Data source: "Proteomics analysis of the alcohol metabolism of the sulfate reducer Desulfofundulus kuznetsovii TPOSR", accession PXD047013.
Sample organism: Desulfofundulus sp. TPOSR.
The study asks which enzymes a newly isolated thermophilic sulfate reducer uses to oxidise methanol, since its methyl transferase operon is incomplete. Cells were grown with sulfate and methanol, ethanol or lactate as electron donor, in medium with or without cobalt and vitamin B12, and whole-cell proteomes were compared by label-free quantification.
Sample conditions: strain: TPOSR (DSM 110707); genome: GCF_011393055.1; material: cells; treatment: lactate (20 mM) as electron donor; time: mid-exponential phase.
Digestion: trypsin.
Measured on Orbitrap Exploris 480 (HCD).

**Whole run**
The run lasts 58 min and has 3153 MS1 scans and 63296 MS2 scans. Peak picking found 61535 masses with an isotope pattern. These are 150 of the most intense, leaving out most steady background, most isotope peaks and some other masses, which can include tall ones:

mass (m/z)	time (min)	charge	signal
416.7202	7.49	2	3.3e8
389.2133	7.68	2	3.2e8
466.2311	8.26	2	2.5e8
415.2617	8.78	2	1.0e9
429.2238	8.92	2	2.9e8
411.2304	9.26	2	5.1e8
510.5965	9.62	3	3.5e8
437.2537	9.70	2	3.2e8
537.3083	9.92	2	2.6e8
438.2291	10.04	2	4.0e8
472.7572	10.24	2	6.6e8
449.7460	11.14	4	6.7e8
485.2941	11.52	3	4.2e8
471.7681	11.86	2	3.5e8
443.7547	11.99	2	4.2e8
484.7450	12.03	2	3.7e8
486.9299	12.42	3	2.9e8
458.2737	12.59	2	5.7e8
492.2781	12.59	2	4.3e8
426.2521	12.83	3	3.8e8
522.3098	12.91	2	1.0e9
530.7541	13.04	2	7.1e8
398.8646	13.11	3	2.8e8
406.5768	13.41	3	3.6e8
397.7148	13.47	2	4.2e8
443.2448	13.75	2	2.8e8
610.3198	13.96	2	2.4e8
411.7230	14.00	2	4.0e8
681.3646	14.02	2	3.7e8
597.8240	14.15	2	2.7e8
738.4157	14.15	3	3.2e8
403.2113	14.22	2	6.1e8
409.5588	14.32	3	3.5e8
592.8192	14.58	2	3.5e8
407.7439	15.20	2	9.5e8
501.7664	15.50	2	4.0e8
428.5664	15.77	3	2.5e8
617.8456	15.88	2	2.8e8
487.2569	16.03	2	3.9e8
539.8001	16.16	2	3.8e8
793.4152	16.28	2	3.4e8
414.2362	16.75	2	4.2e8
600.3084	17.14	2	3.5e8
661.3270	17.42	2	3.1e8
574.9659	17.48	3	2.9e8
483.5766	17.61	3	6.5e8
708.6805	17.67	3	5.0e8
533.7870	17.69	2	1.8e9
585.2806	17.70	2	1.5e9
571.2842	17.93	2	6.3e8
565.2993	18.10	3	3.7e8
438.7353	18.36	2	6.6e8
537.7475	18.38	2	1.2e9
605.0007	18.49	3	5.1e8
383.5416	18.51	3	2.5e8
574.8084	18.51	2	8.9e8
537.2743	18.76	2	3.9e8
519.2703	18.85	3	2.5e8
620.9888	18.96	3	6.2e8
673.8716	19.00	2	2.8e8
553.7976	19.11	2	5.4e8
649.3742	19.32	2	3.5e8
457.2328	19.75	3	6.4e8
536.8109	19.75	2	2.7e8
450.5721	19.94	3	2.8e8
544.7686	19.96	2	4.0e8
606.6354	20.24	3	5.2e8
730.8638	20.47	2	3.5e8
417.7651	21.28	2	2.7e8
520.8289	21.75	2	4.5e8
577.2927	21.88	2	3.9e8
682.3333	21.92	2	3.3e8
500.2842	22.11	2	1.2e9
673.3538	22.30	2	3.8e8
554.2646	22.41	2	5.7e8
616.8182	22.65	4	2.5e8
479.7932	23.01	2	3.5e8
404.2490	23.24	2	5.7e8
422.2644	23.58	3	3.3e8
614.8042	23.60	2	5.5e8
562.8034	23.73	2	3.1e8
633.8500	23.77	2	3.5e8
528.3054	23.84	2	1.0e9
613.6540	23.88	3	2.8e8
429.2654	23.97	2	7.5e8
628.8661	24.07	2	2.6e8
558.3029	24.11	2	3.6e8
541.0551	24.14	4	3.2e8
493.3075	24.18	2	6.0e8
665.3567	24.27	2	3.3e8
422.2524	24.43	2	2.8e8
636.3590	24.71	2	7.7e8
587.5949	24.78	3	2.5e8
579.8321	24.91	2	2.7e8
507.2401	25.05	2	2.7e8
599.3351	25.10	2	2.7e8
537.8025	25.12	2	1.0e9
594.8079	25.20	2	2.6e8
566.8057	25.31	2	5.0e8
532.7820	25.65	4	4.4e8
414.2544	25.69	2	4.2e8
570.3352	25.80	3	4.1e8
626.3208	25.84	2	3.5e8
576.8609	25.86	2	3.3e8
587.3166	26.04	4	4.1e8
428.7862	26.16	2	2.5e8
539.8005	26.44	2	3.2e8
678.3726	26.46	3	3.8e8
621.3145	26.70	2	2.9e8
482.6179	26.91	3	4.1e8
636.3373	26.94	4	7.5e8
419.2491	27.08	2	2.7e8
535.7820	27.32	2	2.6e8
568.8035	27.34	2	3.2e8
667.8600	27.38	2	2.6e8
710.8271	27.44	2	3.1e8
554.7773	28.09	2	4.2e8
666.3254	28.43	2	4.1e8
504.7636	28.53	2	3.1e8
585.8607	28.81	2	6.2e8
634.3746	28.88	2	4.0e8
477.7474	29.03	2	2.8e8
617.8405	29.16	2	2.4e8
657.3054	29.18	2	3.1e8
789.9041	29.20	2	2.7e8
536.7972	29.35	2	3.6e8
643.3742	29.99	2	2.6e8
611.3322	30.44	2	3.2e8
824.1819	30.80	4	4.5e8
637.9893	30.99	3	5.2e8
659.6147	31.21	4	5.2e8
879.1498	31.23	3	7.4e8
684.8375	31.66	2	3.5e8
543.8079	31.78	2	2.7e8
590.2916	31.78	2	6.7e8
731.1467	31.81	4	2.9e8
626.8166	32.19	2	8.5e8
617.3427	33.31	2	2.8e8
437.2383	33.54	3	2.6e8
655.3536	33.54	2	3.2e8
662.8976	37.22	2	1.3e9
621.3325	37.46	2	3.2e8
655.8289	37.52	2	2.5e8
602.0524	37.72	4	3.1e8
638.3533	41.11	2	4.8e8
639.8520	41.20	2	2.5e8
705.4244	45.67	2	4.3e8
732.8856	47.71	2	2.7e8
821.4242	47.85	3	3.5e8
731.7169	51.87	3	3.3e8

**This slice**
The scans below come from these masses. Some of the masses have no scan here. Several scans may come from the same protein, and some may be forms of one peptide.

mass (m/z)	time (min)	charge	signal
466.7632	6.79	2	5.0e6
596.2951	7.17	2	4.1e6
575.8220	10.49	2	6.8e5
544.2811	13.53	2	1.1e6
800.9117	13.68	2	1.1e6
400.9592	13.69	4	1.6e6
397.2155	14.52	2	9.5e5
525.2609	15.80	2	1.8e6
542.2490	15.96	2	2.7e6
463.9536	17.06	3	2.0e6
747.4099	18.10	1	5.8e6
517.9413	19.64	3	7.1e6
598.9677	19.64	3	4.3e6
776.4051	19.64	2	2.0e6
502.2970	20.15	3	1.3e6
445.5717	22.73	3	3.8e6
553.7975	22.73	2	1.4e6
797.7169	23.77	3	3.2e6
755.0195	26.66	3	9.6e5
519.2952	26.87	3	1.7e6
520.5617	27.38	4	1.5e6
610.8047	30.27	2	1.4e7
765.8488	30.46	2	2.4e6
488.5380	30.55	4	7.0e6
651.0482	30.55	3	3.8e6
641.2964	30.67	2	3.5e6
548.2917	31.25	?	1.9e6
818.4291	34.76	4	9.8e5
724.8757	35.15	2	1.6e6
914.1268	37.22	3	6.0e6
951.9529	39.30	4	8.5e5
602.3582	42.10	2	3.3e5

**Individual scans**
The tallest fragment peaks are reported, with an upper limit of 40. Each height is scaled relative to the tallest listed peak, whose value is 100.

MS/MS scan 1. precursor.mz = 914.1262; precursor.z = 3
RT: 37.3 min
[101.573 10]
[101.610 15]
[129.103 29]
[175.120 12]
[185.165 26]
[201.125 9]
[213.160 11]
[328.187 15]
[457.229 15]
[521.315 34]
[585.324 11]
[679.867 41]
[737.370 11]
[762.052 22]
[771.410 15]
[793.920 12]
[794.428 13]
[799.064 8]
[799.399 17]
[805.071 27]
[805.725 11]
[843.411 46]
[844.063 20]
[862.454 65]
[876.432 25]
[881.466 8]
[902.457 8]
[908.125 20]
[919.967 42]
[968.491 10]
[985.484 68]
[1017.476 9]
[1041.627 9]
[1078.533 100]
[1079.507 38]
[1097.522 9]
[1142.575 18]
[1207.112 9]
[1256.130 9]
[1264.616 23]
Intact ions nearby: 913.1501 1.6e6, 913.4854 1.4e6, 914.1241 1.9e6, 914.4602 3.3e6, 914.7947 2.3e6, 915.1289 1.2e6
Peak labels: 175.120 [y1 +R], 1041.627 [y9], 521.315 [y9(2+)], 679.867 [y12(2+) +AMD], 737.370 [y13(2+) +D], 793.920 [y14(2+) +L], 862.454 [y15(2+) +H], 919.967 [y16(2+) +D], 985.484 [y17(2+) +M], 1078.533 [y18(2+) +W], 1142.575 [y19(2+) +K], 1207.112 [y20(2+) +E], 805.071 [y20(3+)], 1264.616 [y21(2+) +D], 843.411 [y21(3+)], 876.432 [y22(3+) +V], 213.160 [b2 +IV], 328.187 [b3 +D], 457.229 [b4 +E], 585.324 [b5 +K], 771.410 [b6 +W], 902.457 [b7 +M], 1017.476 [b8 +D], 185.165 [a2], 908.125 [precursor-H2O(3+)], 794.428 [y14(2+) 13C]
Peptide call: IVDEKWMDHLDAMDQLREGIGLR
Confidence: 99%
From: Protein translocase subunit SecA (secA, A0A1M6BYY3, Desulfofundulus thermosubterraneus)

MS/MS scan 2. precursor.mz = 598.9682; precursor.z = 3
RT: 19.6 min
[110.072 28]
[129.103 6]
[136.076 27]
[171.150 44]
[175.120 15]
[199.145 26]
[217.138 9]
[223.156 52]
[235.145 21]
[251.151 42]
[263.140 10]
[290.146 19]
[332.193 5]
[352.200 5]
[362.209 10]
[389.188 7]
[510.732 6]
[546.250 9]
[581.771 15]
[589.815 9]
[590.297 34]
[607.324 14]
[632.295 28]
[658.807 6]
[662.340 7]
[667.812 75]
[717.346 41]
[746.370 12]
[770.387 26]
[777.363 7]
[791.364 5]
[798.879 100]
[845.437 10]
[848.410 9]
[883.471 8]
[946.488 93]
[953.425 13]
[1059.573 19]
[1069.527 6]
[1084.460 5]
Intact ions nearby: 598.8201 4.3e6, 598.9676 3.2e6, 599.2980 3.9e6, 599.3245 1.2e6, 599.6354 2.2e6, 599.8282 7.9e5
Peak labels: 175.120 [y1 +R], 662.340 [y5], 777.363 [y6 +D], 389.188 [y6(2+)], 510.732 [y9(2+) +AGD], 546.250 [y10(2+) +A], 581.771 [y11(2+) +A], 632.295 [y12(2+) +T], 667.812 [y13(2+) +A], 717.346 [y14(2+) +V], 798.879 [y15(2+) +Y], 848.410 [y16(2+) +V], 199.145 [b2 +VV], 362.209 [b3 +Y], 658.807 [y13-H2O(2+)], 171.150 [a2], 235.145 [internal VY-CO], 263.140 [internal VY], 136.076 [Imm-Y]
Peptide call: VVYVATAAAGDDEMARR
Confidence: 99%
From: Adenosylcobinamide kinase (SAMN02745219_00359, A0A1M6B9N3, Desulfofundulus thermosubterraneus)
Looks chimeric with: HITVLEVDDR (2+), giving 251.151 [b2], 290.146 [y2], 352.200 [b3], 746.370 [y6], 845.437 [y7], 946.488 [y8], 1059.573 [y9]

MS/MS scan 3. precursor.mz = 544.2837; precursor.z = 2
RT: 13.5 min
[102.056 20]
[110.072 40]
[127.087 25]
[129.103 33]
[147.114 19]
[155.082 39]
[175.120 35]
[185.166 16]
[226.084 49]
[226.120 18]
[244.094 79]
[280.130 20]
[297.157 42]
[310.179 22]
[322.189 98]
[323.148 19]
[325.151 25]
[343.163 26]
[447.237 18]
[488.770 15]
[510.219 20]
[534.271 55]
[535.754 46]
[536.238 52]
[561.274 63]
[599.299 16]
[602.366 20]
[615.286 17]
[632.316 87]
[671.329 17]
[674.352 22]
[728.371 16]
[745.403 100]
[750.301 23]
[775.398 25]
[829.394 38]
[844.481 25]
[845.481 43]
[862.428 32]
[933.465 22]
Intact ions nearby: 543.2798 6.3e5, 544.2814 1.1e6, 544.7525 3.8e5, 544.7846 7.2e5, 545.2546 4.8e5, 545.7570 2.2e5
Peak labels: 147.114 [y1 +K], 310.179 [y2 +Y], 447.237 [y3 +H], 561.274 [y4 +N], 632.316 [y5 +A], 745.403 [y6 +L], 844.481 [y7 +V], 244.094 [b2 +EN], 343.163 [b3 +V], 129.103 [y1-H2O], 615.286 [y5-NH3], 728.371 [y6-NH3], 226.084 [b2-H2O], 325.151 [b3-H2O], 102.056 [a1], 323.148 [internal ANH], 110.072 [Imm-H]
Peptide call: ENVLANHYK
Confidence: 99%
From: Transcriptional regulator of acetoin/glycerol metabolism (SAMN02745219_01140, A0A1M6E879, Desulfofundulus thermosubterraneus)

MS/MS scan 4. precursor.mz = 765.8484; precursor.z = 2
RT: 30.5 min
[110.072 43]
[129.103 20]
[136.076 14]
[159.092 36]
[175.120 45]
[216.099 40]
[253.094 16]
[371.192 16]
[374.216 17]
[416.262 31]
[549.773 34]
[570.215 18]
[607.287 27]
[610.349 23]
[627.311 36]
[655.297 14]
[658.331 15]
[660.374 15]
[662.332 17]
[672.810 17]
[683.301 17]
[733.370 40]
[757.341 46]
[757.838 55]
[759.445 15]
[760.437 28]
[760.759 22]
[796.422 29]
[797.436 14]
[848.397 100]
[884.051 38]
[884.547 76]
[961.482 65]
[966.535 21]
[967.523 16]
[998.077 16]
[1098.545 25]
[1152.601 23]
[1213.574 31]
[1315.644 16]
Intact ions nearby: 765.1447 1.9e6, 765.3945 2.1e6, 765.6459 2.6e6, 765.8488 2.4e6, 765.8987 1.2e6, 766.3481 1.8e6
Peak labels: 175.120 [y1 +R], 416.262 [y3 +QL], 662.332 [y5 +MD], 733.370 [y6 +A], 848.397 [y7 +D], 961.482 [y8 +L], 1098.545 [y9 +H], 549.773 [y9(2+)], 1213.574 [y10 +D], 607.287 [y10(2+)], 672.810 [y11(2+) +M], 570.215 [b4], 683.301 [b5 +L], 757.341 [precursor-NH3(2+)], 253.094 [internal DH], 110.072 [Imm-H], 159.092 [Imm-W], 757.838 [precursor-NH3(2+) 13C]
Peptide call: WMDHLDAMDQLR
Confidence: 98%
From: Protein translocase subunit SecA (secA, A0A1M6BYY3, Desulfofundulus thermosubterraneus)

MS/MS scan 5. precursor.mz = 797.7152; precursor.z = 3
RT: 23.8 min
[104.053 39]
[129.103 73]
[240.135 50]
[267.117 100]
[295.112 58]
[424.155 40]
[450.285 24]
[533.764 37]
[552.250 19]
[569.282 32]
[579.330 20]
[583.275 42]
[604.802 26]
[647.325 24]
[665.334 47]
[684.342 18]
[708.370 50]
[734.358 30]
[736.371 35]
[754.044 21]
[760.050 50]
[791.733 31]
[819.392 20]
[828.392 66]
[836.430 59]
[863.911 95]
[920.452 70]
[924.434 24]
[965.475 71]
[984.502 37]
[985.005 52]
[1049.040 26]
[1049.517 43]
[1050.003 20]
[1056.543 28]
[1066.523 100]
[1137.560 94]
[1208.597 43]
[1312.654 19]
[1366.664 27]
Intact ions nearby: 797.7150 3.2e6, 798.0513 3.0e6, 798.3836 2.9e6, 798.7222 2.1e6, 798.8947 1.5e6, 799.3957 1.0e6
Peak labels: 450.285 [y3 +FRK], 579.330 [y4 +E], 708.370 [y5 +E], 836.430 [y6 +Q], 965.475 [y7 +E], 1066.523 [y8 +T], 533.764 [y8(2+)], 1137.560 [y9 +A], 569.282 [y9(2+)], 1208.597 [y10 +A], 604.802 [y10(2+)], 1366.664 [y12 +GT], 734.358 [y13(2+) +T], 828.392 [y15(2+) +GM], 863.911 [y16(2+) +A], 920.452 [y17(2+) +L], 984.502 [y18(2+) +K], 295.112 [b2 +MY], 424.155 [b3 +E], 552.250 [b4 +K], 665.334 [b5 +L], 736.371 [b6 +A], 924.434 [b8 +GM], 129.103 [y1-H2O], 647.325 [b5-H2O], 583.275 [b11-H2O(2+)], 267.117 [a2], 104.053 [Imm-M], 985.005 [y18(2+) 13C]
Peptide call: MYEKLAGMTGTAATEQEEFRK
Confidence: 90%
From: Protein translocase subunit SecA (secA, A0A1M6BYY3, Desulfofundulus thermosubterraneus)

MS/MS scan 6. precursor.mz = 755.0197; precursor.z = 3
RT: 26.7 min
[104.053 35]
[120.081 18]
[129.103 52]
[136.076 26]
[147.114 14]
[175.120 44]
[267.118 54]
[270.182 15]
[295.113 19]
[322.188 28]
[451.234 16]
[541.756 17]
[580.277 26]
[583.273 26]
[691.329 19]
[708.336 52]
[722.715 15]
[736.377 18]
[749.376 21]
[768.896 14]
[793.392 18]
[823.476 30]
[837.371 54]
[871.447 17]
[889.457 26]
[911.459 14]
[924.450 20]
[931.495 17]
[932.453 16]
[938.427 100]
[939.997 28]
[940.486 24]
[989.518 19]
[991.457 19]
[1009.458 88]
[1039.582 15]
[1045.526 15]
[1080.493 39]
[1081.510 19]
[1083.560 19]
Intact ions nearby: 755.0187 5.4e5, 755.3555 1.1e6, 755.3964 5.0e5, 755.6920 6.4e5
Compared with scan 5, this peptide measures about 128.09 Da lighter. Recurring here: scan 5's b2, b6 and b8. Moved by the same mass: that scan's y4 to 451.234 (y3 here), y5 to 580.277 (y4 here), y6 to 708.336 (y5 here), y7 to 837.371 (y6 here), y8 to 938.427 (y7 here).
Peak labels: 175.120 [y1 +R], 322.188 [y2 +F], 451.234 [y3 +E], 580.277 [y4 +E], 708.336 [y5 +Q], 837.371 [y6 +E], 938.427 [y7 +T], 1009.458 [y8 +A], 1080.493 [y9 +A], 295.113 [b2 +MY], 736.377 [b6], 793.392 [b7 +G], 924.450 [b8 +M], 541.756 [b10(2+) +TG], 991.457 [y8-H2O], 911.459 [y17-H2O(2+)], 583.273 [b11-H2O(2+)], 267.118 [a2], 104.053 [Imm-M], 120.081 [Imm-F], 136.076 [Imm-Y]
Peptide call: MYEKLAGMTGTAATEQEEFR
Confidence: 99%
From: Protein translocase subunit SecA (secA, A0A1M6BYY3, Desulfofundulus thermosubterraneus)

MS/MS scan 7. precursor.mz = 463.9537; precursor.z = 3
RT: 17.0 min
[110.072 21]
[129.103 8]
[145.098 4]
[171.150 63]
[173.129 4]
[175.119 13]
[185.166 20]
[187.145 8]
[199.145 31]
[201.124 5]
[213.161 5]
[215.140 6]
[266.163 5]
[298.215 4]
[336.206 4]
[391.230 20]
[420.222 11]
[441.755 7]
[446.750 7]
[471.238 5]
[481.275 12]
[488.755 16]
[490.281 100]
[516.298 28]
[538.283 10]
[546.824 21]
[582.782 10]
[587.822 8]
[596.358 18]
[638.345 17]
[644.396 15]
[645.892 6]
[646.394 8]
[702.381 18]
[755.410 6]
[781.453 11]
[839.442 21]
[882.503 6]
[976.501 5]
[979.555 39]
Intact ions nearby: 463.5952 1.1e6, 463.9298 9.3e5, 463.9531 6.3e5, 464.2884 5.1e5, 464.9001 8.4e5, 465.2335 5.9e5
Peak labels: 175.119 [y1 +R], 516.298 [y4 +PMI], 644.396 [y5 +K], 781.453 [y6 +H], 391.230 [y6(2+)], 882.503 [y7 +T], 441.755 [y7(2+)], 979.555 [y8 +P], 490.281 [y8(2+)], 546.824 [y9(2+) +I], 596.358 [y10(2+) +V], 645.892 [y11(2+) +V], 199.145 [b2 +VV], 298.215 [b3 +V], 481.275 [y8-H2O(2+)], 171.150 [a2], 185.166 [internal VI-CO], 213.161 [internal VI], 266.163 [internal HK], 110.072 [Imm-H], 646.394 [y11(2+) 13C]
Peptide call: VVVIPTHKPMIR
Confidence: 99%
From: Protein translocase subunit SecA (secA, A0A1M6BYY3, Desulfofundulus thermosubterraneus)

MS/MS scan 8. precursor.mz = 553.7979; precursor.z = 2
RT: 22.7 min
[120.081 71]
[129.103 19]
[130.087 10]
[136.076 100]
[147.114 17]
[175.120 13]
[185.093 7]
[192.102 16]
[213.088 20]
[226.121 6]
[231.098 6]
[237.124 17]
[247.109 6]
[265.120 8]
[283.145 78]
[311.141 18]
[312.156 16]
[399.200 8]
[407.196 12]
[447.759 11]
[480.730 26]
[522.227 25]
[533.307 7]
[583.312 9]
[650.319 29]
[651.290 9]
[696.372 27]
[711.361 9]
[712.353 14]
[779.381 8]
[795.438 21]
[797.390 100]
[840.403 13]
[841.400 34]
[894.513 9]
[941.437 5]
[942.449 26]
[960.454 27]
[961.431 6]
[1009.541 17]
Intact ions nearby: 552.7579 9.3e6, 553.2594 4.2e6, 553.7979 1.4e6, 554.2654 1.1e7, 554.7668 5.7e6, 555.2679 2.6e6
Peak labels: 175.120 [y1 +R], 533.307 [y4 +KTE], 696.372 [y5 +Y], 795.438 [y6 +V], 894.513 [y7 +V], 447.759 [y7(2+)], 1009.541 [y8 +D], 213.088 [b2 +PD], 312.156 [b3 +V], 185.093 [a2], 136.076 [Imm-Y]
Peptide call: PDVVYKTER
Confidence: 99%
From: a variant or close relative of Protein translocase subunit SecA (secA, A0A1M6BYY3, Desulfofundulus thermosubterraneus)

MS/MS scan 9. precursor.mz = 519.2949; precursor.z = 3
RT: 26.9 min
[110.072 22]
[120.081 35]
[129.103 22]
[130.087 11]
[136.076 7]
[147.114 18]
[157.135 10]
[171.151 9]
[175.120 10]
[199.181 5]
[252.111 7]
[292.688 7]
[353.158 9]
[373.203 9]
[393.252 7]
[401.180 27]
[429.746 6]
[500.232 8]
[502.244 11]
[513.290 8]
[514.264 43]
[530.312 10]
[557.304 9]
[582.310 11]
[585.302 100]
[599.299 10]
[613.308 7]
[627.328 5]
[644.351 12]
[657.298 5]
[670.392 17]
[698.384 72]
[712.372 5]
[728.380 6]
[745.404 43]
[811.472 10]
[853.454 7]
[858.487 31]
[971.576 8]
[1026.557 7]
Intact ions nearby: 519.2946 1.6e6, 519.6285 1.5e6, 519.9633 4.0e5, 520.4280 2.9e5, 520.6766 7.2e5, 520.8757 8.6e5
Peak labels: 147.114 [y1 +K], 393.252 [y3 +FV], 530.312 [y4 +H], 644.351 [y5 +N], 745.404 [y6 +T], 373.203 [y6(2+)], 858.487 [y7 +L], 429.746 [y7(2+)], 971.576 [y8 +L], 401.180 [b3 +RED], 514.264 [b4 +I], 585.302 [b5 +A], 698.384 [b6 +L], 811.472 [b7 +L], 1026.557 [b9 +TN], 582.310 [b10(2+) +H], 129.103 [y1-H2O], 130.087 [y1-NH3], 627.328 [y5-NH3], 728.380 [y6-NH3], 557.304 [a5], 670.392 [a6], 513.290 [precursor-H2O(3+)], 252.111 [internal NH], 353.158 [internal TNH], 110.072 [Imm-H], 120.081 [Imm-F]
Peptide call: REDIALLTNHFVK
Confidence: 99%
From: Transcriptional regulator of acetoin/glycerol metabolism (SAMN02745219_01140, A0A1M6E879, Desulfofundulus thermosubterraneus)

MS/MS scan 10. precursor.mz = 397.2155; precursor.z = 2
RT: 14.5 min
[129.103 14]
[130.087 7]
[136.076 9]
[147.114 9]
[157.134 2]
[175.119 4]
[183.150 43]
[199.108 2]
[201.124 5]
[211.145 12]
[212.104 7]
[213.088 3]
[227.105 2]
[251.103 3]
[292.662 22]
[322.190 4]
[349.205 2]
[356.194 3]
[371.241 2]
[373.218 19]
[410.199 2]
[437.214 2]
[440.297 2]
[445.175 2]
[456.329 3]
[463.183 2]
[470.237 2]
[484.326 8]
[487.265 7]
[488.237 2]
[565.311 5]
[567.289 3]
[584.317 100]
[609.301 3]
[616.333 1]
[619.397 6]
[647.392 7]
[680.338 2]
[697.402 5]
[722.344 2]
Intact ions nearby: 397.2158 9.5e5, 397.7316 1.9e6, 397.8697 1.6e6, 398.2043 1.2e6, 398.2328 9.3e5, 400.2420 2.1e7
Peak labels: 175.119 [y1 +R], 609.301 [y5], 680.338 [y6 +A], 157.134 [a2], 136.076 [Imm-Y]
Peptide call: LAAYEAR
Confidence: 30%
Other possibilities: LAPYSSR 10%; IAYGDVR 10%; other 50%
The evidence is split between these peptides.
From: Protein translocase subunit SecA (secA, A0A1M6BYY3, Desulfofundulus thermosubterraneus), if the peptide is right

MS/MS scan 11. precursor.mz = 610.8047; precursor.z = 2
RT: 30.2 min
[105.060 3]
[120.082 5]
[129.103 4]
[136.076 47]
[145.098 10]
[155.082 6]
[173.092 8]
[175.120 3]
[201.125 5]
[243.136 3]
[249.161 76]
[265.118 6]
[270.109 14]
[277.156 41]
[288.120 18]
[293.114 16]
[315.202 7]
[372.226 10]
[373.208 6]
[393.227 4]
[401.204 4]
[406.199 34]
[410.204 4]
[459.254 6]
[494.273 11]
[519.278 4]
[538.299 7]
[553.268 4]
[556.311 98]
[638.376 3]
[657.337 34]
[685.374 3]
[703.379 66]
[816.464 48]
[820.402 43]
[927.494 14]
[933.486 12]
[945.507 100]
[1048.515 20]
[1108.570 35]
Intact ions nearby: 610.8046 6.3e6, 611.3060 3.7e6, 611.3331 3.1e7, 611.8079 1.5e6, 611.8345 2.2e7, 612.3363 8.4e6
Peak labels: 175.120 [y1 +R], 393.227 [y3 +FA], 494.273 [y4 +T], 657.337 [y5 +Y], 820.402 [y6 +Y], 933.486 [y7 +L], 1048.515 [y8 +D], 173.092 [b2 +AT], 288.120 [b3 +D], 401.204 [b4 +L], 155.082 [b2-H2O], 270.109 [b3-H2O], 145.098 [a2], 373.208 [a4], 120.082 [Imm-F], 136.076 [Imm-Y]
Peptide call: ATDLYYTFAR
Confidence: 99%
From: Protein translocase subunit SecA (secA, A0A1M6BYY3, Desulfofundulus thermosubterraneus)
Looks chimeric with: IYELFPSGPAK (2+), giving 277.156 [b2], 315.202 [y3], 372.226 [y4], 406.199 [b3], 459.254 [y5], 556.311 [y6], 703.379 [y7], 816.464 [y8], 945.507 [y9], 1108.570 [y10]

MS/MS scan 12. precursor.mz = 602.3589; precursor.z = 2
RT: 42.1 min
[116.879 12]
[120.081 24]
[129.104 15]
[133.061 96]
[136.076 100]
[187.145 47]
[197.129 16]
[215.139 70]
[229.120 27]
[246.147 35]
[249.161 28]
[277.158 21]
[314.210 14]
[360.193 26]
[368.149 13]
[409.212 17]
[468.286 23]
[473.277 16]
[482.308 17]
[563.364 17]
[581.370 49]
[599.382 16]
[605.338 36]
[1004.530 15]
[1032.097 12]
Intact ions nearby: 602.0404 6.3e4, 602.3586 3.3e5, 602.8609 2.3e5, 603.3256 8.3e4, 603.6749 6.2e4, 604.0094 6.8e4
Peak labels: 133.061 [y1 +N], 246.147 [y2 +L], 409.212 [y3 +Y], 605.338 [y5 +PV], 215.139 [b2 +TL], 314.210 [b3 +V], 599.382 [b6 +ATL], 229.120 [y2-NH3], 197.129 [b2-H2O], 468.286 [b5-H2O], 581.370 [b6-H2O], 187.145 [a2], 249.161 [internal YL-CO], 277.158 [internal YL], 360.193 [internal PVY], 473.277 [internal LPVY], 136.076 [Imm-Y]
Peptide call: TLVATLPVYLN
Confidence: 99%
From: Protein translocase subunit SecA (secA, A0A1M6BYY3, Desulfofundulus thermosubterraneus)

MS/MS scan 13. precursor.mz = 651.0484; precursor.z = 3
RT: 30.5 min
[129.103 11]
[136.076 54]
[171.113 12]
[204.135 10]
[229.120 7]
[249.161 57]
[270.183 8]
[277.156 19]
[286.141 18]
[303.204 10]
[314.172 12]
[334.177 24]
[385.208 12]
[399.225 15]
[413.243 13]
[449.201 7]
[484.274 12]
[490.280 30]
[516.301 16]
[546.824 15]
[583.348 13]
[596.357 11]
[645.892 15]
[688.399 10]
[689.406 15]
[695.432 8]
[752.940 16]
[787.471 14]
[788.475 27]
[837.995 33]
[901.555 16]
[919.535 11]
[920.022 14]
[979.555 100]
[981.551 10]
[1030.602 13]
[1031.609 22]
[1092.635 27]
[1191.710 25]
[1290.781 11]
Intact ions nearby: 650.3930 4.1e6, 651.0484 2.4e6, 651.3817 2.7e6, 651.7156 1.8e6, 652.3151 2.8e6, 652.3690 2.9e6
Relative to scan 7, this peptide measures about 561.28 Da heavier. Shared peaks include that scan's y4, y8, y8(2+), y9(2+), y10(2+) and y11(2+).
Peak labels: 516.301 [y4], 979.555 [y8], 490.280 [y8(2+)], 1092.635 [y9 +I], 546.824 [y9(2+)], 1191.710 [y10 +V], 596.357 [y10(2+)], 1290.781 [y11 +V], 645.892 [y11(2+)], 695.432 [y12(2+) +V], 752.940 [y13(2+) +D], 837.995 [y15(2+) +GL], 919.535 [y16(2+) +Y], 277.156 [b2 +IY], 334.177 [b3 +G], 249.161 [a2], 229.120 [internal LD], 286.141 [internal GLD], 314.172 [internal DVV], 385.208 [internal GLDV], 413.243 [internal DVVV], 136.076 [Imm-Y]
Peptide call: IYGLDVVVIPTHKPMIR
Confidence: 99%
From: Protein translocase subunit SecA (secA, A0A1M6BYY3, Desulfofundulus thermosubterraneus)
Looks chimeric with: LGVEIVTNAVVGK (2+), giving 171.113 [b2], 204.135 [y2], 270.183 [b3], 303.204 [y3], 399.225 [b4], 688.399 [y7], 787.471 [y8]

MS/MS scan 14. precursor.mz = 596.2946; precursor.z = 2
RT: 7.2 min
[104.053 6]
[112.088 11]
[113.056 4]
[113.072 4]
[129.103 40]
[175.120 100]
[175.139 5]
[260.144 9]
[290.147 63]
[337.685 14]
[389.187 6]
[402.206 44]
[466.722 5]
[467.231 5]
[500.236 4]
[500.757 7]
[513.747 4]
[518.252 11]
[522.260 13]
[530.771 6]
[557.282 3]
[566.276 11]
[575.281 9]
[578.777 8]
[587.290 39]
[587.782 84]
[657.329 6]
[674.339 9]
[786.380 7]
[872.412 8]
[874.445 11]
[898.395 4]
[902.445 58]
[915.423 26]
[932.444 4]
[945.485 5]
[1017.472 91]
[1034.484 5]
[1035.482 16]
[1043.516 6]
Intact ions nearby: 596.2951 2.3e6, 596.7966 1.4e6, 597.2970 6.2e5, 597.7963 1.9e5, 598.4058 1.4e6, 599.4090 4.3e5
Peak labels: 175.120 [y1 +R], 290.147 [y2 +D], 337.685 [y5(2+) +RVE], 402.206 [y6(2+) +E], 932.444 [y7 +E], 466.722 [y7(2+)], 530.771 [y8(2+) +K], 260.144 [b2 +MK], 389.187 [b3 +E], 674.339 [b5 +ER], 902.445 [b7 +VE], 1017.472 [b8 +D], 657.329 [y5-NH3], 786.380 [y6-NH3], 915.423 [y7-NH3], 1043.516 [y8-NH3], 522.260 [y8-NH3(2+)], 500.236 [b8-H2O(2+)], 874.445 [a7], 587.290 [precursor-H2O(2+)], 587.782 [precursor-NH3(2+)], 104.053 [Imm-M], 112.088 [Imm-R-NH3]
Peptide call: MKEERVEDR
Confidence: 99%
From: DNA integrity scanning protein DisA (disA, A0A6N7IPS7, Desulfofundulus thermobenzoicus)

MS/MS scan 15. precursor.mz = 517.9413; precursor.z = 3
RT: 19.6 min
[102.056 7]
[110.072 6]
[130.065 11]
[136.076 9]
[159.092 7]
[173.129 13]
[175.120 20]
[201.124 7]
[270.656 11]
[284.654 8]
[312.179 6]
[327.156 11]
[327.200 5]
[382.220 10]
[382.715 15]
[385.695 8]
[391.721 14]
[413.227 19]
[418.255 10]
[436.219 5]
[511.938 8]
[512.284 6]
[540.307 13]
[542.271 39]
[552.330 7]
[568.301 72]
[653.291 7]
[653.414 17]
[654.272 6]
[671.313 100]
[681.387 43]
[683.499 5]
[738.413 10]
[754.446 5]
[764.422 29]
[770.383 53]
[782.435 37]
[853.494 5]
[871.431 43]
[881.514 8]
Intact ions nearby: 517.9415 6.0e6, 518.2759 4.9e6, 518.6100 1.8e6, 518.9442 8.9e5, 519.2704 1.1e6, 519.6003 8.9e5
Peak labels: 175.120 [y1 +R], 312.179 [y2 +H], 413.227 [y3 +T], 542.271 [y4 +E], 671.313 [y5 +E], 770.383 [y6 +V], 385.695 [y6(2+)], 871.431 [y7 +T], 436.219 [y7(2+)], 382.220 [b4], 568.301 [b5 +W], 284.654 [b5(2+)], 681.387 [b6 +L], 782.435 [b7 +T], 391.721 [b7(2+)], 327.156 [y5-H2O(2+)], 764.422 [b7-H2O], 382.715 [b7-H2O(2+)], 540.307 [a5], 511.938 [precursor-H2O(3+)], 173.129 [internal TV-CO], 201.124 [internal TV], 102.056 [Imm-E], 110.072 [Imm-H], 159.092 [Imm-W]
Peptide call: RPAGWLTVEETHR
Confidence: 99%
From: Adenosylcobinamide kinase (SAMN02745219_00359, A0A1M6B9N3, Desulfofundulus thermosubterraneus)

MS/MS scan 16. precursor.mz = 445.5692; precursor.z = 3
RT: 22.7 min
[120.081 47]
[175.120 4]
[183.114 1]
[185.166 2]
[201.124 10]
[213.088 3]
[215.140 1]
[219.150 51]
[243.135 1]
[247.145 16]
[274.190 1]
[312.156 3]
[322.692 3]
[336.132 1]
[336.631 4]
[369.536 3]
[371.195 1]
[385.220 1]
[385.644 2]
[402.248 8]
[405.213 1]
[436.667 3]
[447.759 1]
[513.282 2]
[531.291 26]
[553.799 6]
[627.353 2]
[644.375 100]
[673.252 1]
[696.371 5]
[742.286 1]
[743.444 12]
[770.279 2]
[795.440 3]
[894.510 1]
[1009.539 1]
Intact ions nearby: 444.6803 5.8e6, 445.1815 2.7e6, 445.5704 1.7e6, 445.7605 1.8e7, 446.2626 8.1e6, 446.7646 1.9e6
Relative to scan 8, this peptide measures about 228.10 Da heavier. The two peak together, so the shorter may have broken off the longer in the ion source. The peaks in common include that scan's y1, y5, y6, y7, y7(2+) and y8.
Peak labels: 175.120 [y1 +R], 405.213 [y3 +TE], 696.371 [y5 +YK], 795.440 [y6 +V], 894.510 [y7 +V], 447.759 [y7(2+)], 1009.539 [y8 +D], 553.799 [y9(2+) +P], 369.536 [y9(3+)], 201.124 [a2]
Peptide call: DLPDVVYKTER
Confidence: 90%
From: a variant or close relative of Protein translocase subunit SecA (secA, A0A1M6BYY3, Desulfofundulus thermosubterraneus)

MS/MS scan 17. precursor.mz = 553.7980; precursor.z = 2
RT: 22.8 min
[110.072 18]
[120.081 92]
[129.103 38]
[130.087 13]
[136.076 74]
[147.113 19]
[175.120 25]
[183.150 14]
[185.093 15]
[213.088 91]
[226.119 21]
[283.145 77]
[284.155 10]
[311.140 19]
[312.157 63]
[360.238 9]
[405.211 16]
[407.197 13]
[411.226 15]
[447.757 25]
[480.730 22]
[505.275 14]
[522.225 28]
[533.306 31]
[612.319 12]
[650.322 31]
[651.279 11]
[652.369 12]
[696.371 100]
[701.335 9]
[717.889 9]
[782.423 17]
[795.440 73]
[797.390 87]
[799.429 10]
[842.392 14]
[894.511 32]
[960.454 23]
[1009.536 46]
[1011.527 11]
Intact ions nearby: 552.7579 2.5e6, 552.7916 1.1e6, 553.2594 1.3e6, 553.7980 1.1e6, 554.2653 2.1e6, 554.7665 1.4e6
The same precursor as scan 8 and at about the same time. The peaks in common include that scan's b3, y1, y4, y5, y6, y7, y7(2+) and y8.
Peak labels: 175.120 [y1 +R], 405.211 [y3 +TE], 533.306 [y4 +K], 696.371 [y5 +Y], 795.440 [y6 +V], 894.511 [y7 +V], 447.757 [y7(2+)], 1009.536 [y8 +D], 505.275 [y8(2+)], 213.088 [b2 +PD], 312.157 [b3 +V], 411.226 [b4 +V], 185.093 [a2], 136.076 [Imm-Y]
Peptide call: PDVVYKTER
Confidence: 99%
From: a variant or close relative of Protein translocase subunit SecA (secA, A0A1M6BYY3, Desulfofundulus thermosubterraneus)

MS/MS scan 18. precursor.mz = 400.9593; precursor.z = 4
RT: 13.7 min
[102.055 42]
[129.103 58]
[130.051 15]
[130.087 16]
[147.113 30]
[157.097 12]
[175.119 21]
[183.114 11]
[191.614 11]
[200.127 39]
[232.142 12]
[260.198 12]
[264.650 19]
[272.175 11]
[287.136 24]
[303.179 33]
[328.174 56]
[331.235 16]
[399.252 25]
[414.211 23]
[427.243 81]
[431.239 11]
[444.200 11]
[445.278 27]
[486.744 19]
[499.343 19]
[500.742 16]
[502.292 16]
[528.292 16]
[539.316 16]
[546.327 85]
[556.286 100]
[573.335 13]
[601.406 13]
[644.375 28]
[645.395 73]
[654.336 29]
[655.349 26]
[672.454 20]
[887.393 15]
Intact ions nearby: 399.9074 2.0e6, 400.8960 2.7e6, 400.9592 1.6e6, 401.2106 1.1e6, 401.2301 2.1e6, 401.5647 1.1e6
Peak labels: 175.119 [y1 +R], 232.142 [y2 +G], 303.179 [y3 +A], 431.239 [y4 +Q], 887.393 [b7], 444.200 [b7(2+)], 500.742 [b8(2+) +I], 414.211 [y4-NH3], 102.055 [Imm-E]
Peptide call: YHEKEAEIVAQAGR
Confidence: 90%
From: Protein translocase subunit SecA (secA, A0A1M6BYY3, Desulfofundulus thermosubterraneus)
Looks chimeric with: GRNVEVTNALK (3+), giving 147.113 [y1], 260.198 [y2], 328.174 [b3], 331.235 [y3], 427.243 [b4], 445.278 [y4], 546.327 [y5], 556.286 [b5], 645.395 [y6]

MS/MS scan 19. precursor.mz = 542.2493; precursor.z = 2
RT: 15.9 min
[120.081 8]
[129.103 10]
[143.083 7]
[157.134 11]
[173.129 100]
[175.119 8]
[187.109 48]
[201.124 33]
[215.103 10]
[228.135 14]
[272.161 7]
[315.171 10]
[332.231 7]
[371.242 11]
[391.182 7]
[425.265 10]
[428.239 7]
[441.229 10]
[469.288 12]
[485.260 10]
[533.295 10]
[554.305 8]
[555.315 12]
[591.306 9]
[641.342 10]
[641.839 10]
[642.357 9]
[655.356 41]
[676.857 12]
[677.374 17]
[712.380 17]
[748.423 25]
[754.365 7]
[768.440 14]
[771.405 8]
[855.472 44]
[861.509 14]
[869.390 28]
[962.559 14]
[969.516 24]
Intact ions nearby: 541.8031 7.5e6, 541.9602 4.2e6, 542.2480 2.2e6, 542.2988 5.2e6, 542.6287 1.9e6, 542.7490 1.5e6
Peak labels: 391.182 [y3 +DEK], 591.306 [y5 +TV], 754.365 [y6 +Y], 869.390 [y7 +D], 215.103 [b2 +DV], 129.103 [y1-H2O], 187.109 [a2]
Peptide call: DVDYTVDEK
Confidence: 99%
From: Protein translocase subunit SecA (secA, A0A1M6BYY3, Desulfofundulus thermosubterraneus)
Looks chimeric with: INSLTEHLR (2+), giving 175.119 [y1], 228.135 [b2], 425.265 [y3], 554.305 [y4], 655.356 [y5], 768.440 [y6], 855.472 [y7], 969.516 [y8]

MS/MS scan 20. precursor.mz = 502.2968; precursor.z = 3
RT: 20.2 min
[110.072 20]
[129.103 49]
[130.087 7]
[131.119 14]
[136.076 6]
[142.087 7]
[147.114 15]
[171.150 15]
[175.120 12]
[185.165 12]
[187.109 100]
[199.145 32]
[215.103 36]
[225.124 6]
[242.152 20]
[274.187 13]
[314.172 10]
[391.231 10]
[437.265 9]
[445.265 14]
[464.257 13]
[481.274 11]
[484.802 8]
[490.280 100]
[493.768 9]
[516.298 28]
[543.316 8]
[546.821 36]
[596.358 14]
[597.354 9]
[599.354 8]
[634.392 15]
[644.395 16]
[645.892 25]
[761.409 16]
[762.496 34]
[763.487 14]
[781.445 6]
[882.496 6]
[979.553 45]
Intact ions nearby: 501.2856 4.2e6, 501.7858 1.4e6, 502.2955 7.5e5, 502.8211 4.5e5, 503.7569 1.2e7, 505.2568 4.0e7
Compared with scan 7, the neutral mass is about 115.03 Da heavier. The peaks in common include that scan's y6, y6(2+), y7, y8, y8(2+), y9(2+), y10(2+) and y11(2+). Moved by the same mass: that scan's b2 to 314.172 (b3 here).
Peak labels: 175.120 [y1 +R], 516.298 [y4 +PMI], 644.395 [y5 +K], 781.445 [y6 +H], 391.231 [y6(2+)], 882.496 [y7 +T], 979.553 [y8 +P], 490.280 [y8(2+)], 546.821 [y9(2+) +I], 596.358 [y10(2+) +V], 645.892 [y11(2+) +V], 215.103 [b2 +DV], 314.172 [b3 +V], 481.274 [y8-H2O(2+)], 187.109 [a2], 171.150 [internal VV-CO], 199.145 [internal VV], 110.072 [Imm-H]
Peptide call: DVVVIPTHKPMIR
Confidence: 99%
From: Protein translocase subunit SecA (secA, A0A1M6BYY3, Desulfofundulus thermosubterraneus)

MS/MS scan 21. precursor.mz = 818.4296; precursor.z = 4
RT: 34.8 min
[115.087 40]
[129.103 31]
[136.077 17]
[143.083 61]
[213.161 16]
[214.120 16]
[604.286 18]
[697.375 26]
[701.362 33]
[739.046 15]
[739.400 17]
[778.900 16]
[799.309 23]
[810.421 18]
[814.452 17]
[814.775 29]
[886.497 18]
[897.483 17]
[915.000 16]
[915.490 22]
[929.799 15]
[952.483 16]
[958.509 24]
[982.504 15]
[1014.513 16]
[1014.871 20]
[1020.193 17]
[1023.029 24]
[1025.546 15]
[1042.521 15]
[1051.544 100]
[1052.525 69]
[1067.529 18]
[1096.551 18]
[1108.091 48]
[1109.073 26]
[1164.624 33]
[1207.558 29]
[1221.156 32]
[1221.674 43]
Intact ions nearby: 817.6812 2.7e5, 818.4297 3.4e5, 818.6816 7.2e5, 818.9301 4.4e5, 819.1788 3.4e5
Peak labels: 697.375 [y6], 897.483 [y8 +SI], 1025.546 [y9 +Q], 915.000 [y17(2+)], 958.509 [y18(2+) +S], 1023.029 [y19(2+) +E], 1051.544 [y20(2+) +G], 701.362 [y20(3+)], 1108.091 [y21(2+) +L], 739.046 [y21(3+)], 1164.624 [y22(2+) +L], 1221.156 [y23(2+) +L], 814.452 [y23(3+)], 143.083 [b2 +AA], 214.120 [b3 +A], 1014.513 [b21(2+)], 1042.521 [y20-H2O(2+)], 115.087 [a2], 213.161 [internal VL]
Peptide call: AAANSDSNVLLLGESGTGKELFAQSIHNASIR
Confidence: 90%
From: Transcriptional regulator of acetoin/glycerol metabolism (SAMN02745219_01140, A0A1M6E879, Desulfofundulus thermosubterraneus)

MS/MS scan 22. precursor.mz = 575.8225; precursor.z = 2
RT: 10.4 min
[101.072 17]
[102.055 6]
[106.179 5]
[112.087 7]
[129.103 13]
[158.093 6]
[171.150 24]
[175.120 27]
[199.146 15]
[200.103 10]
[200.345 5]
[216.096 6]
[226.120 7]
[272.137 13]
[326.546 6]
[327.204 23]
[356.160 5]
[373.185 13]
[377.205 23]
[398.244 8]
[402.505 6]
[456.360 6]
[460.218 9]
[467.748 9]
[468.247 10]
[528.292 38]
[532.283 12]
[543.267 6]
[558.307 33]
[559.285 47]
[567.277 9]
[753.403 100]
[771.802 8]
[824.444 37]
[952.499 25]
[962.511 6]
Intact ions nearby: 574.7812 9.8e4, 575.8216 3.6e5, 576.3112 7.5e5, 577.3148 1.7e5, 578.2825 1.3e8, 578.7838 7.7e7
Peak labels: 175.120 [y1 +R], 528.292 [y4 +PQQ], 753.403 [y6 +PQ], 377.205 [y6(2+)], 824.444 [y7 +A], 952.499 [y8 +Q], 199.146 [b2 +VV], 327.204 [b3 +Q], 398.244 [b4 +A], 158.093 [y1-NH3], 468.247 [y8-NH3(2+)], 171.150 [a2], 200.103 [internal QA], 226.120 [internal PQ], 101.072 [Imm-Q], 112.087 [Imm-R-NH3]
Peptide call: VVQAPQPQQR
Confidence: 99%
From: Protein translocase subunit SecA (secA, A0A1M6BYY3, Desulfofundulus thermosubterraneus)

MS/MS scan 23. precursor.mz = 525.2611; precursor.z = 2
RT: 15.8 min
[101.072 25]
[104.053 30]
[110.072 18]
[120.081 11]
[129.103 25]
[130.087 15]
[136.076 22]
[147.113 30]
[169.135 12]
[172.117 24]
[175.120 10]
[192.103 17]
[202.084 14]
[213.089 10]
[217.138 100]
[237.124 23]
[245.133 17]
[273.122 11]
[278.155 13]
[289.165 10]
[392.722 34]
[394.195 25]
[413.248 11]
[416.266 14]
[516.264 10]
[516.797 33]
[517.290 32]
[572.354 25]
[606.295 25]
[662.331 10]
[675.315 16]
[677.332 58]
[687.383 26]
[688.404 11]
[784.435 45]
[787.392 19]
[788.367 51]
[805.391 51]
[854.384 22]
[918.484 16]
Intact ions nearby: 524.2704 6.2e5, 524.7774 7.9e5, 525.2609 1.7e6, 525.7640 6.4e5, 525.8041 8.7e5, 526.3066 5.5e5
Peak labels: 147.113 [y1 +K], 278.155 [y2 +M], 606.295 [y5 +AQE], 677.332 [y6 +A], 805.391 [y7 +Q], 918.484 [y8 +L], 245.133 [b2 +ML], 129.103 [y1-H2O], 130.087 [y1-NH3], 788.367 [y7-NH3], 394.195 [y7-H2O(2+)], 217.138 [a2], 101.072 [Imm-Q], 104.053 [Imm-M]
Peptide call: MLQAAQEMK
Confidence: 99%
From: Transcriptional regulator of acetoin/glycerol metabolism (SAMN02745219_01140, A0A1M6E879, Desulfofundulus thermosubterraneus)

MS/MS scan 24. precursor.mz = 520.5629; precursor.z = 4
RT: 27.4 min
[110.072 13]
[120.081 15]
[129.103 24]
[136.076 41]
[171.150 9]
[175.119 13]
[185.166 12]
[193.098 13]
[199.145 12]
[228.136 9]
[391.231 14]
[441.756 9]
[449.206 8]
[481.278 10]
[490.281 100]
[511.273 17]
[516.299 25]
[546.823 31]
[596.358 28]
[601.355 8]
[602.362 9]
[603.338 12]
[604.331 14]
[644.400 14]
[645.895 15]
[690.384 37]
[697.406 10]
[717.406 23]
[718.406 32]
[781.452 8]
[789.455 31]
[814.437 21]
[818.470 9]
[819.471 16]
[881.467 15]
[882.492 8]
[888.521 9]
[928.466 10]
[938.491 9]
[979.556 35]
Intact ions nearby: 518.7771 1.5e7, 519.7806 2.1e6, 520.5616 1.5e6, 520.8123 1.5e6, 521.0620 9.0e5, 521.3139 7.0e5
Relative to scan 13, this peptide measures about 128.10 Da heavier. Recurring here: that scan's y4, y8, y8(2+), y9(2+), y10(2+) and y11(2+).
Peak labels: 175.119 [y1 +R], 516.299 [y4 +PMI], 644.400 [y5 +K], 781.452 [y6 +H], 391.231 [y6(2+)], 882.492 [y7 +T], 441.756 [y7(2+)], 979.556 [y8 +P], 490.281 [y8(2+)], 546.823 [y9(2+) +I], 596.358 [y10(2+) +V], 645.895 [y11(2+) +V], 690.384 [b6], 789.455 [b7 +V], 888.521 [b8 +V], 481.278 [y8-H2O(2+)], 171.150 [internal VV-CO], 199.145 [internal VV], 449.206 [internal YGLD], 110.072 [Imm-H], 136.076 [Imm-Y]
Peptide call: KIYGLDVVVIPTHKPMIR
Confidence: 99%
From: Protein translocase subunit SecA (secA, A0A1M6BYY3, Desulfofundulus thermosubterraneus)

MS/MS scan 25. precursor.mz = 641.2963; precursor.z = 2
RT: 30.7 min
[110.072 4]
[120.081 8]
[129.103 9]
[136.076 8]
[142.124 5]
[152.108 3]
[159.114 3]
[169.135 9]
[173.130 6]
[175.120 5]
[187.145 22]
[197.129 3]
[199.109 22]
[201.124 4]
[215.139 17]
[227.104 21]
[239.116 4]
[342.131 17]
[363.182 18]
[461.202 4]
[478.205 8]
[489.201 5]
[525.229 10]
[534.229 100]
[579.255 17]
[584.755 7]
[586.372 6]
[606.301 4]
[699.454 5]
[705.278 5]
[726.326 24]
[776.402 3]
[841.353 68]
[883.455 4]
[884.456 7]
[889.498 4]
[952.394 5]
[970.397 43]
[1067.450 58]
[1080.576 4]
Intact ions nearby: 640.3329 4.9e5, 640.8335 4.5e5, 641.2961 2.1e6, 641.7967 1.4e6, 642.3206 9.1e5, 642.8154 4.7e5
Peak labels: 175.120 [y1 +R], 363.182 [y3 +MG], 478.205 [y4 +D], 579.255 [y5 +T], 726.326 [y6 +F], 841.353 [y7 +D], 970.397 [y8 +E], 1067.450 [y9 +P], 534.229 [y9(2+)], 584.755 [y10(2+) +T], 215.139 [b2 +LT], 952.394 [y8-H2O], 197.129 [b2-H2O], 187.145 [a2], 199.109 [internal TP], 227.104 [internal PE], 342.131 [internal PED], 489.201 [internal PEDF], 705.278 [internal PEDFTD], 120.081 [Imm-F]
Peptide call: LTPEDFTDMGR
Confidence: 99%
From: Protein translocase subunit SecA (secA, A0A1M6BYY3, Desulfofundulus thermosubterraneus)

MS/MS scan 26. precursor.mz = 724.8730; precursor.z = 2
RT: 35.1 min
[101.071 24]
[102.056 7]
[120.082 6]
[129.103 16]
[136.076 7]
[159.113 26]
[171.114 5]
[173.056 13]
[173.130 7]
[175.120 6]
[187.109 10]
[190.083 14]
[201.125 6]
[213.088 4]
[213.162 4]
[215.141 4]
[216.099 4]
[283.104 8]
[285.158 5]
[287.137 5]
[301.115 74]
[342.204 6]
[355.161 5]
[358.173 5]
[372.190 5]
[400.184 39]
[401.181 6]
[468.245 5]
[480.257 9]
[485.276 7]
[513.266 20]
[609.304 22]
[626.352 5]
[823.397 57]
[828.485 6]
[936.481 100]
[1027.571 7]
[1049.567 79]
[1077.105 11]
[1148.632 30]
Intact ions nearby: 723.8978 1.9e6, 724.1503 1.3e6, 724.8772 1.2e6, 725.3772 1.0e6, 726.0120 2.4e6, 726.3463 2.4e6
Peak labels: 175.120 [y1 +R], 480.257 [y4 +FTG], 609.304 [y5 +E], 823.397 [y7 +VD], 936.481 [y8 +I], 1049.567 [y9 +I], 1148.632 [y10 +V], 173.056 [b2 +DG], 301.115 [b3 +Q], 400.184 [b4 +V], 513.266 [b5 +I], 626.352 [b6 +I], 283.104 [b3-H2O], 372.190 [a4], 485.276 [a5], 213.162 [internal VI], 285.158 [internal GQV], 101.071 [Imm-Q], 102.056 [Imm-E], 120.082 [Imm-F]
Peptide call: DGQVIIVDEFTGR
Confidence: 99%
From: Protein translocase subunit SecA (secA, A0A1M6BYY3, Desulfofundulus thermosubterraneus)

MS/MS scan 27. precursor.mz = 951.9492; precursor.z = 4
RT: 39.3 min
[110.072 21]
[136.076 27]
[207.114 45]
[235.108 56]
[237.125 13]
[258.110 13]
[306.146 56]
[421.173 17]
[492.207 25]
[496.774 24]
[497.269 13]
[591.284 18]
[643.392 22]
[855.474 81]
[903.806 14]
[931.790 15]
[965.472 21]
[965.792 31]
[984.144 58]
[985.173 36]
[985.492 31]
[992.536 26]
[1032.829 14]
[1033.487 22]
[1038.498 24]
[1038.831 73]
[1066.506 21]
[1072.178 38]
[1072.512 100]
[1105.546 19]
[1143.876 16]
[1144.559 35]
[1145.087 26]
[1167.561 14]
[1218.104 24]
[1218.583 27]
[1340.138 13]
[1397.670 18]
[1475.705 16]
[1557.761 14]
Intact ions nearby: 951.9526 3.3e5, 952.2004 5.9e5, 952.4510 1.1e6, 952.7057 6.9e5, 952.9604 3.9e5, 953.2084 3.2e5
Peak labels: no ion series assigned
Peptide call: unidentified

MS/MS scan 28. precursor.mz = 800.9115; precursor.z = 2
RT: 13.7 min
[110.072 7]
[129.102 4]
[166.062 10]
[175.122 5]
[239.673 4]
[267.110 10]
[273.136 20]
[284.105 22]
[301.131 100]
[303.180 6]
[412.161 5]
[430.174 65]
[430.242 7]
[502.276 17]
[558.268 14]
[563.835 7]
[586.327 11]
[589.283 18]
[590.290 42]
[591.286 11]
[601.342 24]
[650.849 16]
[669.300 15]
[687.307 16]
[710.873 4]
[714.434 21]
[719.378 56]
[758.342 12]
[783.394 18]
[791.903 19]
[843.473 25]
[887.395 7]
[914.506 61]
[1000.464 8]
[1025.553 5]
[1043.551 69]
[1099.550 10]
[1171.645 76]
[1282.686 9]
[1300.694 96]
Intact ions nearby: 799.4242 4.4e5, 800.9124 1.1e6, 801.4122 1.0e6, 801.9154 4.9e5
The same neutral mass as scan 18, in a different charge state and at about the same time. Recurring here: scan 18's b7, y1 and y3.
Peak labels: 175.122 [y1 +R], 303.180 [y3 +AG], 502.276 [y5 +AQ], 601.342 [y6 +V], 714.434 [y7 +I], 843.473 [y8 +E], 914.506 [y9 +A], 1043.551 [y10 +E], 1171.645 [y11 +K], 586.327 [y11(2+)], 1300.694 [y12 +E], 650.849 [y12(2+)], 719.378 [y13(2+) +H], 301.131 [b2 +YH], 430.174 [b3 +E], 558.268 [b4 +K], 687.307 [b5 +E], 758.342 [b6 +A], 887.395 [b7 +E], 1000.464 [b8 +I], 1099.550 [b9 +V], 1025.553 [y10-H2O], 1282.686 [y12-H2O], 710.873 [y13-NH3(2+)], 412.161 [b3-H2O], 669.300 [b5-H2O], 273.136 [a2], 791.903 [precursor-H2O(2+)], 267.110 [internal HE], 110.072 [Imm-H]
Peptide call: YHEKEAEIVAQAGR
Confidence: 99%
From: Protein translocase subunit SecA (secA, A0A1M6BYY3, Desulfofundulus thermosubterraneus)

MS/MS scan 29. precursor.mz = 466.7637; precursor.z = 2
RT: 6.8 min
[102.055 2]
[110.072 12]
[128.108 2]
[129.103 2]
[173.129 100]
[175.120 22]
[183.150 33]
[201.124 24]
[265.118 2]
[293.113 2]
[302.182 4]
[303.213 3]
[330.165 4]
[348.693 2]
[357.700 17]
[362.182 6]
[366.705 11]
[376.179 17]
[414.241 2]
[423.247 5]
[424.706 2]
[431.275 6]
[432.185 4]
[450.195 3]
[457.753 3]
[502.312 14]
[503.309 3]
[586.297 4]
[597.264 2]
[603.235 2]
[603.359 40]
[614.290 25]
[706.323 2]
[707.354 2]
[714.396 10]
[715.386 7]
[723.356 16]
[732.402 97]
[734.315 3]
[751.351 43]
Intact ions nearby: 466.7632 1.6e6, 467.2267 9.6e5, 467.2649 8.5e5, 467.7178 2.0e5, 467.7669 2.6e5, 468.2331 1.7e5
Peak labels: 175.120 [y1 +R], 303.213 [y2 +K], 431.275 [y3 +Q], 502.312 [y4 +A], 603.359 [y5 +T], 302.182 [y5(2+)], 732.402 [y6 +E], 366.705 [y6(2+)], 423.247 [y7(2+) +I], 201.124 [b2 +SI], 330.165 [b3 +E], 714.396 [y6-H2O], 357.700 [y6-H2O(2+)], 173.129 [a2], 457.753 [precursor-H2O(2+)], 102.055 [Imm-E]
Peptide call: SIETAQKR
Confidence: 99%
From: Protein translocase subunit SecA (secA, A0A1M6BYY3, Desulfofundulus thermosubterraneus)

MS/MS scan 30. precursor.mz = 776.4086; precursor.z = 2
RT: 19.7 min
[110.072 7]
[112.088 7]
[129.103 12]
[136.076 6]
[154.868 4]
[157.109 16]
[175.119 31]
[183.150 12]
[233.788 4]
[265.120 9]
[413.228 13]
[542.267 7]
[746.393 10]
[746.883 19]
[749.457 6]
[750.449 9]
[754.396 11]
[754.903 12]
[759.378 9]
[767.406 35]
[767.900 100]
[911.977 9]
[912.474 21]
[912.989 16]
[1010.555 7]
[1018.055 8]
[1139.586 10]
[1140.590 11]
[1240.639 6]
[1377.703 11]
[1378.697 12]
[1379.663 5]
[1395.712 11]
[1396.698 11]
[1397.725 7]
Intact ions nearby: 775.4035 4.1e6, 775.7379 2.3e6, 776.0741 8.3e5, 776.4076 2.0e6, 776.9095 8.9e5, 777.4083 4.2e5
Same neutral mass as scan 15, at another charge and at about the same time. The peaks in common include scan 15's y1, y3 and y4.
Peak labels: 175.119 [y1 +R], 413.228 [y3 +TH], 542.267 [y4 +E], 1395.712 [y12], 1010.555 [b9], 1139.586 [b10 +E], 1240.639 [b11 +T], 1377.703 [b12 +H], 157.109 [y1-H2O], 1378.697 [y12-NH3], 767.406 [precursor-H2O(2+)], 767.900 [precursor-NH3(2+)], 110.072 [Imm-H], 112.088 [Imm-R-NH3], 1140.590 [b10 13C]
Peptide call: RPAGWLTVEETHR
Confidence: 90%
From: Adenosylcobinamide kinase (SAMN02745219_00359, A0A1M6B9N3, Desulfofundulus thermosubterraneus)

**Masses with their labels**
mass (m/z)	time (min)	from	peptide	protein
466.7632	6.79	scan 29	SIETAQKR	secA
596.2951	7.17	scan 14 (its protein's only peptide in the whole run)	MKEERVEDR	disA (rests on one peptide)
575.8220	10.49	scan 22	VVQAPQPQQR	secA
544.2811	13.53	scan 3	ENVLANHYK	Transcriptional regulator of acetoin/glycerol metabolism (A0A1M6E879)
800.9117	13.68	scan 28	YHEKEAEIVAQAGR	secA
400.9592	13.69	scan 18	YHEKEAEIVAQAGR	secA
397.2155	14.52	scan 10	LAAYEAR (only a guess)	secA, if the peptide is right
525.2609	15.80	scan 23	MLQAAQEMK	Transcriptional regulator of acetoin/glycerol metabolism (A0A1M6E879)
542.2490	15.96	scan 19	DVDYTVDEK	secA
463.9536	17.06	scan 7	VVVIPTHKPMIR	secA
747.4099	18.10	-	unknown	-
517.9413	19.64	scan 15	RPAGWLTVEETHR	Adenosylcobinamide kinase (A0A1M6B9N3)
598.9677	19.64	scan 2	VVYVATAAAGDDEMARR	Adenosylcobinamide kinase (A0A1M6B9N3)
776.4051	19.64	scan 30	RPAGWLTVEETHR	Adenosylcobinamide kinase (A0A1M6B9N3)
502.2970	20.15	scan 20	DVVVIPTHKPMIR	secA
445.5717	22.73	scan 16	DLPDVVYKTER	a variant or close relative of secA
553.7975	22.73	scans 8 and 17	PDVVYKTER	a variant or close relative of secA
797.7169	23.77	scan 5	MYEKLAGMTGTAATEQEEFRK	secA
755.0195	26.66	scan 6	MYEKLAGMTGTAATEQEEFR	secA
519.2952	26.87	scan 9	REDIALLTNHFVK	Transcriptional regulator of acetoin/glycerol metabolism (A0A1M6E879)
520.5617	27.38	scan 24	KIYGLDVVVIPTHKPMIR	secA
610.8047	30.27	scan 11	ATDLYYTFAR	secA
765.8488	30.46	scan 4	WMDHLDAMDQLR	secA
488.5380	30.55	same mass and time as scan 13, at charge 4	IYGLDVVVIPTHKPMIR	secA
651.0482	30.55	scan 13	IYGLDVVVIPTHKPMIR	secA
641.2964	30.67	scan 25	LTPEDFTDMGR	secA
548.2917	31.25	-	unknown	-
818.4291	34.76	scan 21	AAANSDSNVLLLGESGTGKELFAQSIHNASIR	Transcriptional regulator of acetoin/glycerol metabolism (A0A1M6E879)
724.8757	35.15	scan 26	DGQVIIVDEFTGR	secA
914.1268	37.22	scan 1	IVDEKWMDHLDAMDQLREGIGLR	secA
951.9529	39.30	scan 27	unknown	-
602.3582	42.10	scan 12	TLVATLPVYLN	secA

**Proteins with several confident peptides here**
- Scans 1, 4, 5, 6, 7, 8, 11, 12, 13, 16, 17, 18, 19, 20, 22, 24, 25, 26, 28 and 29: 18 peptides of Protein translocase subunit SecA (secA, A0A1M6BYY3, Desulfofundulus thermosubterraneus) or of its close relatives. Scan 10 may belong here too.
- Scans 2, 15 and 30: 2 peptides of Adenosylcobinamide kinase (SAMN02745219_00359, A0A1M6B9N3, Desulfofundulus thermosubterraneus). These scans cover residues 29-45 and 53-65 of its 188 residues.
- Scans 3, 9, 21 and 23: 4 peptides of Transcriptional regulator of acetoin/glycerol metabolism (SAMN02745219_01140, A0A1M6E879, Desulfofundulus thermosubterraneus). These scans cover residues 1-9, 211-219, 363-394 and 523-535 of its 660 residues.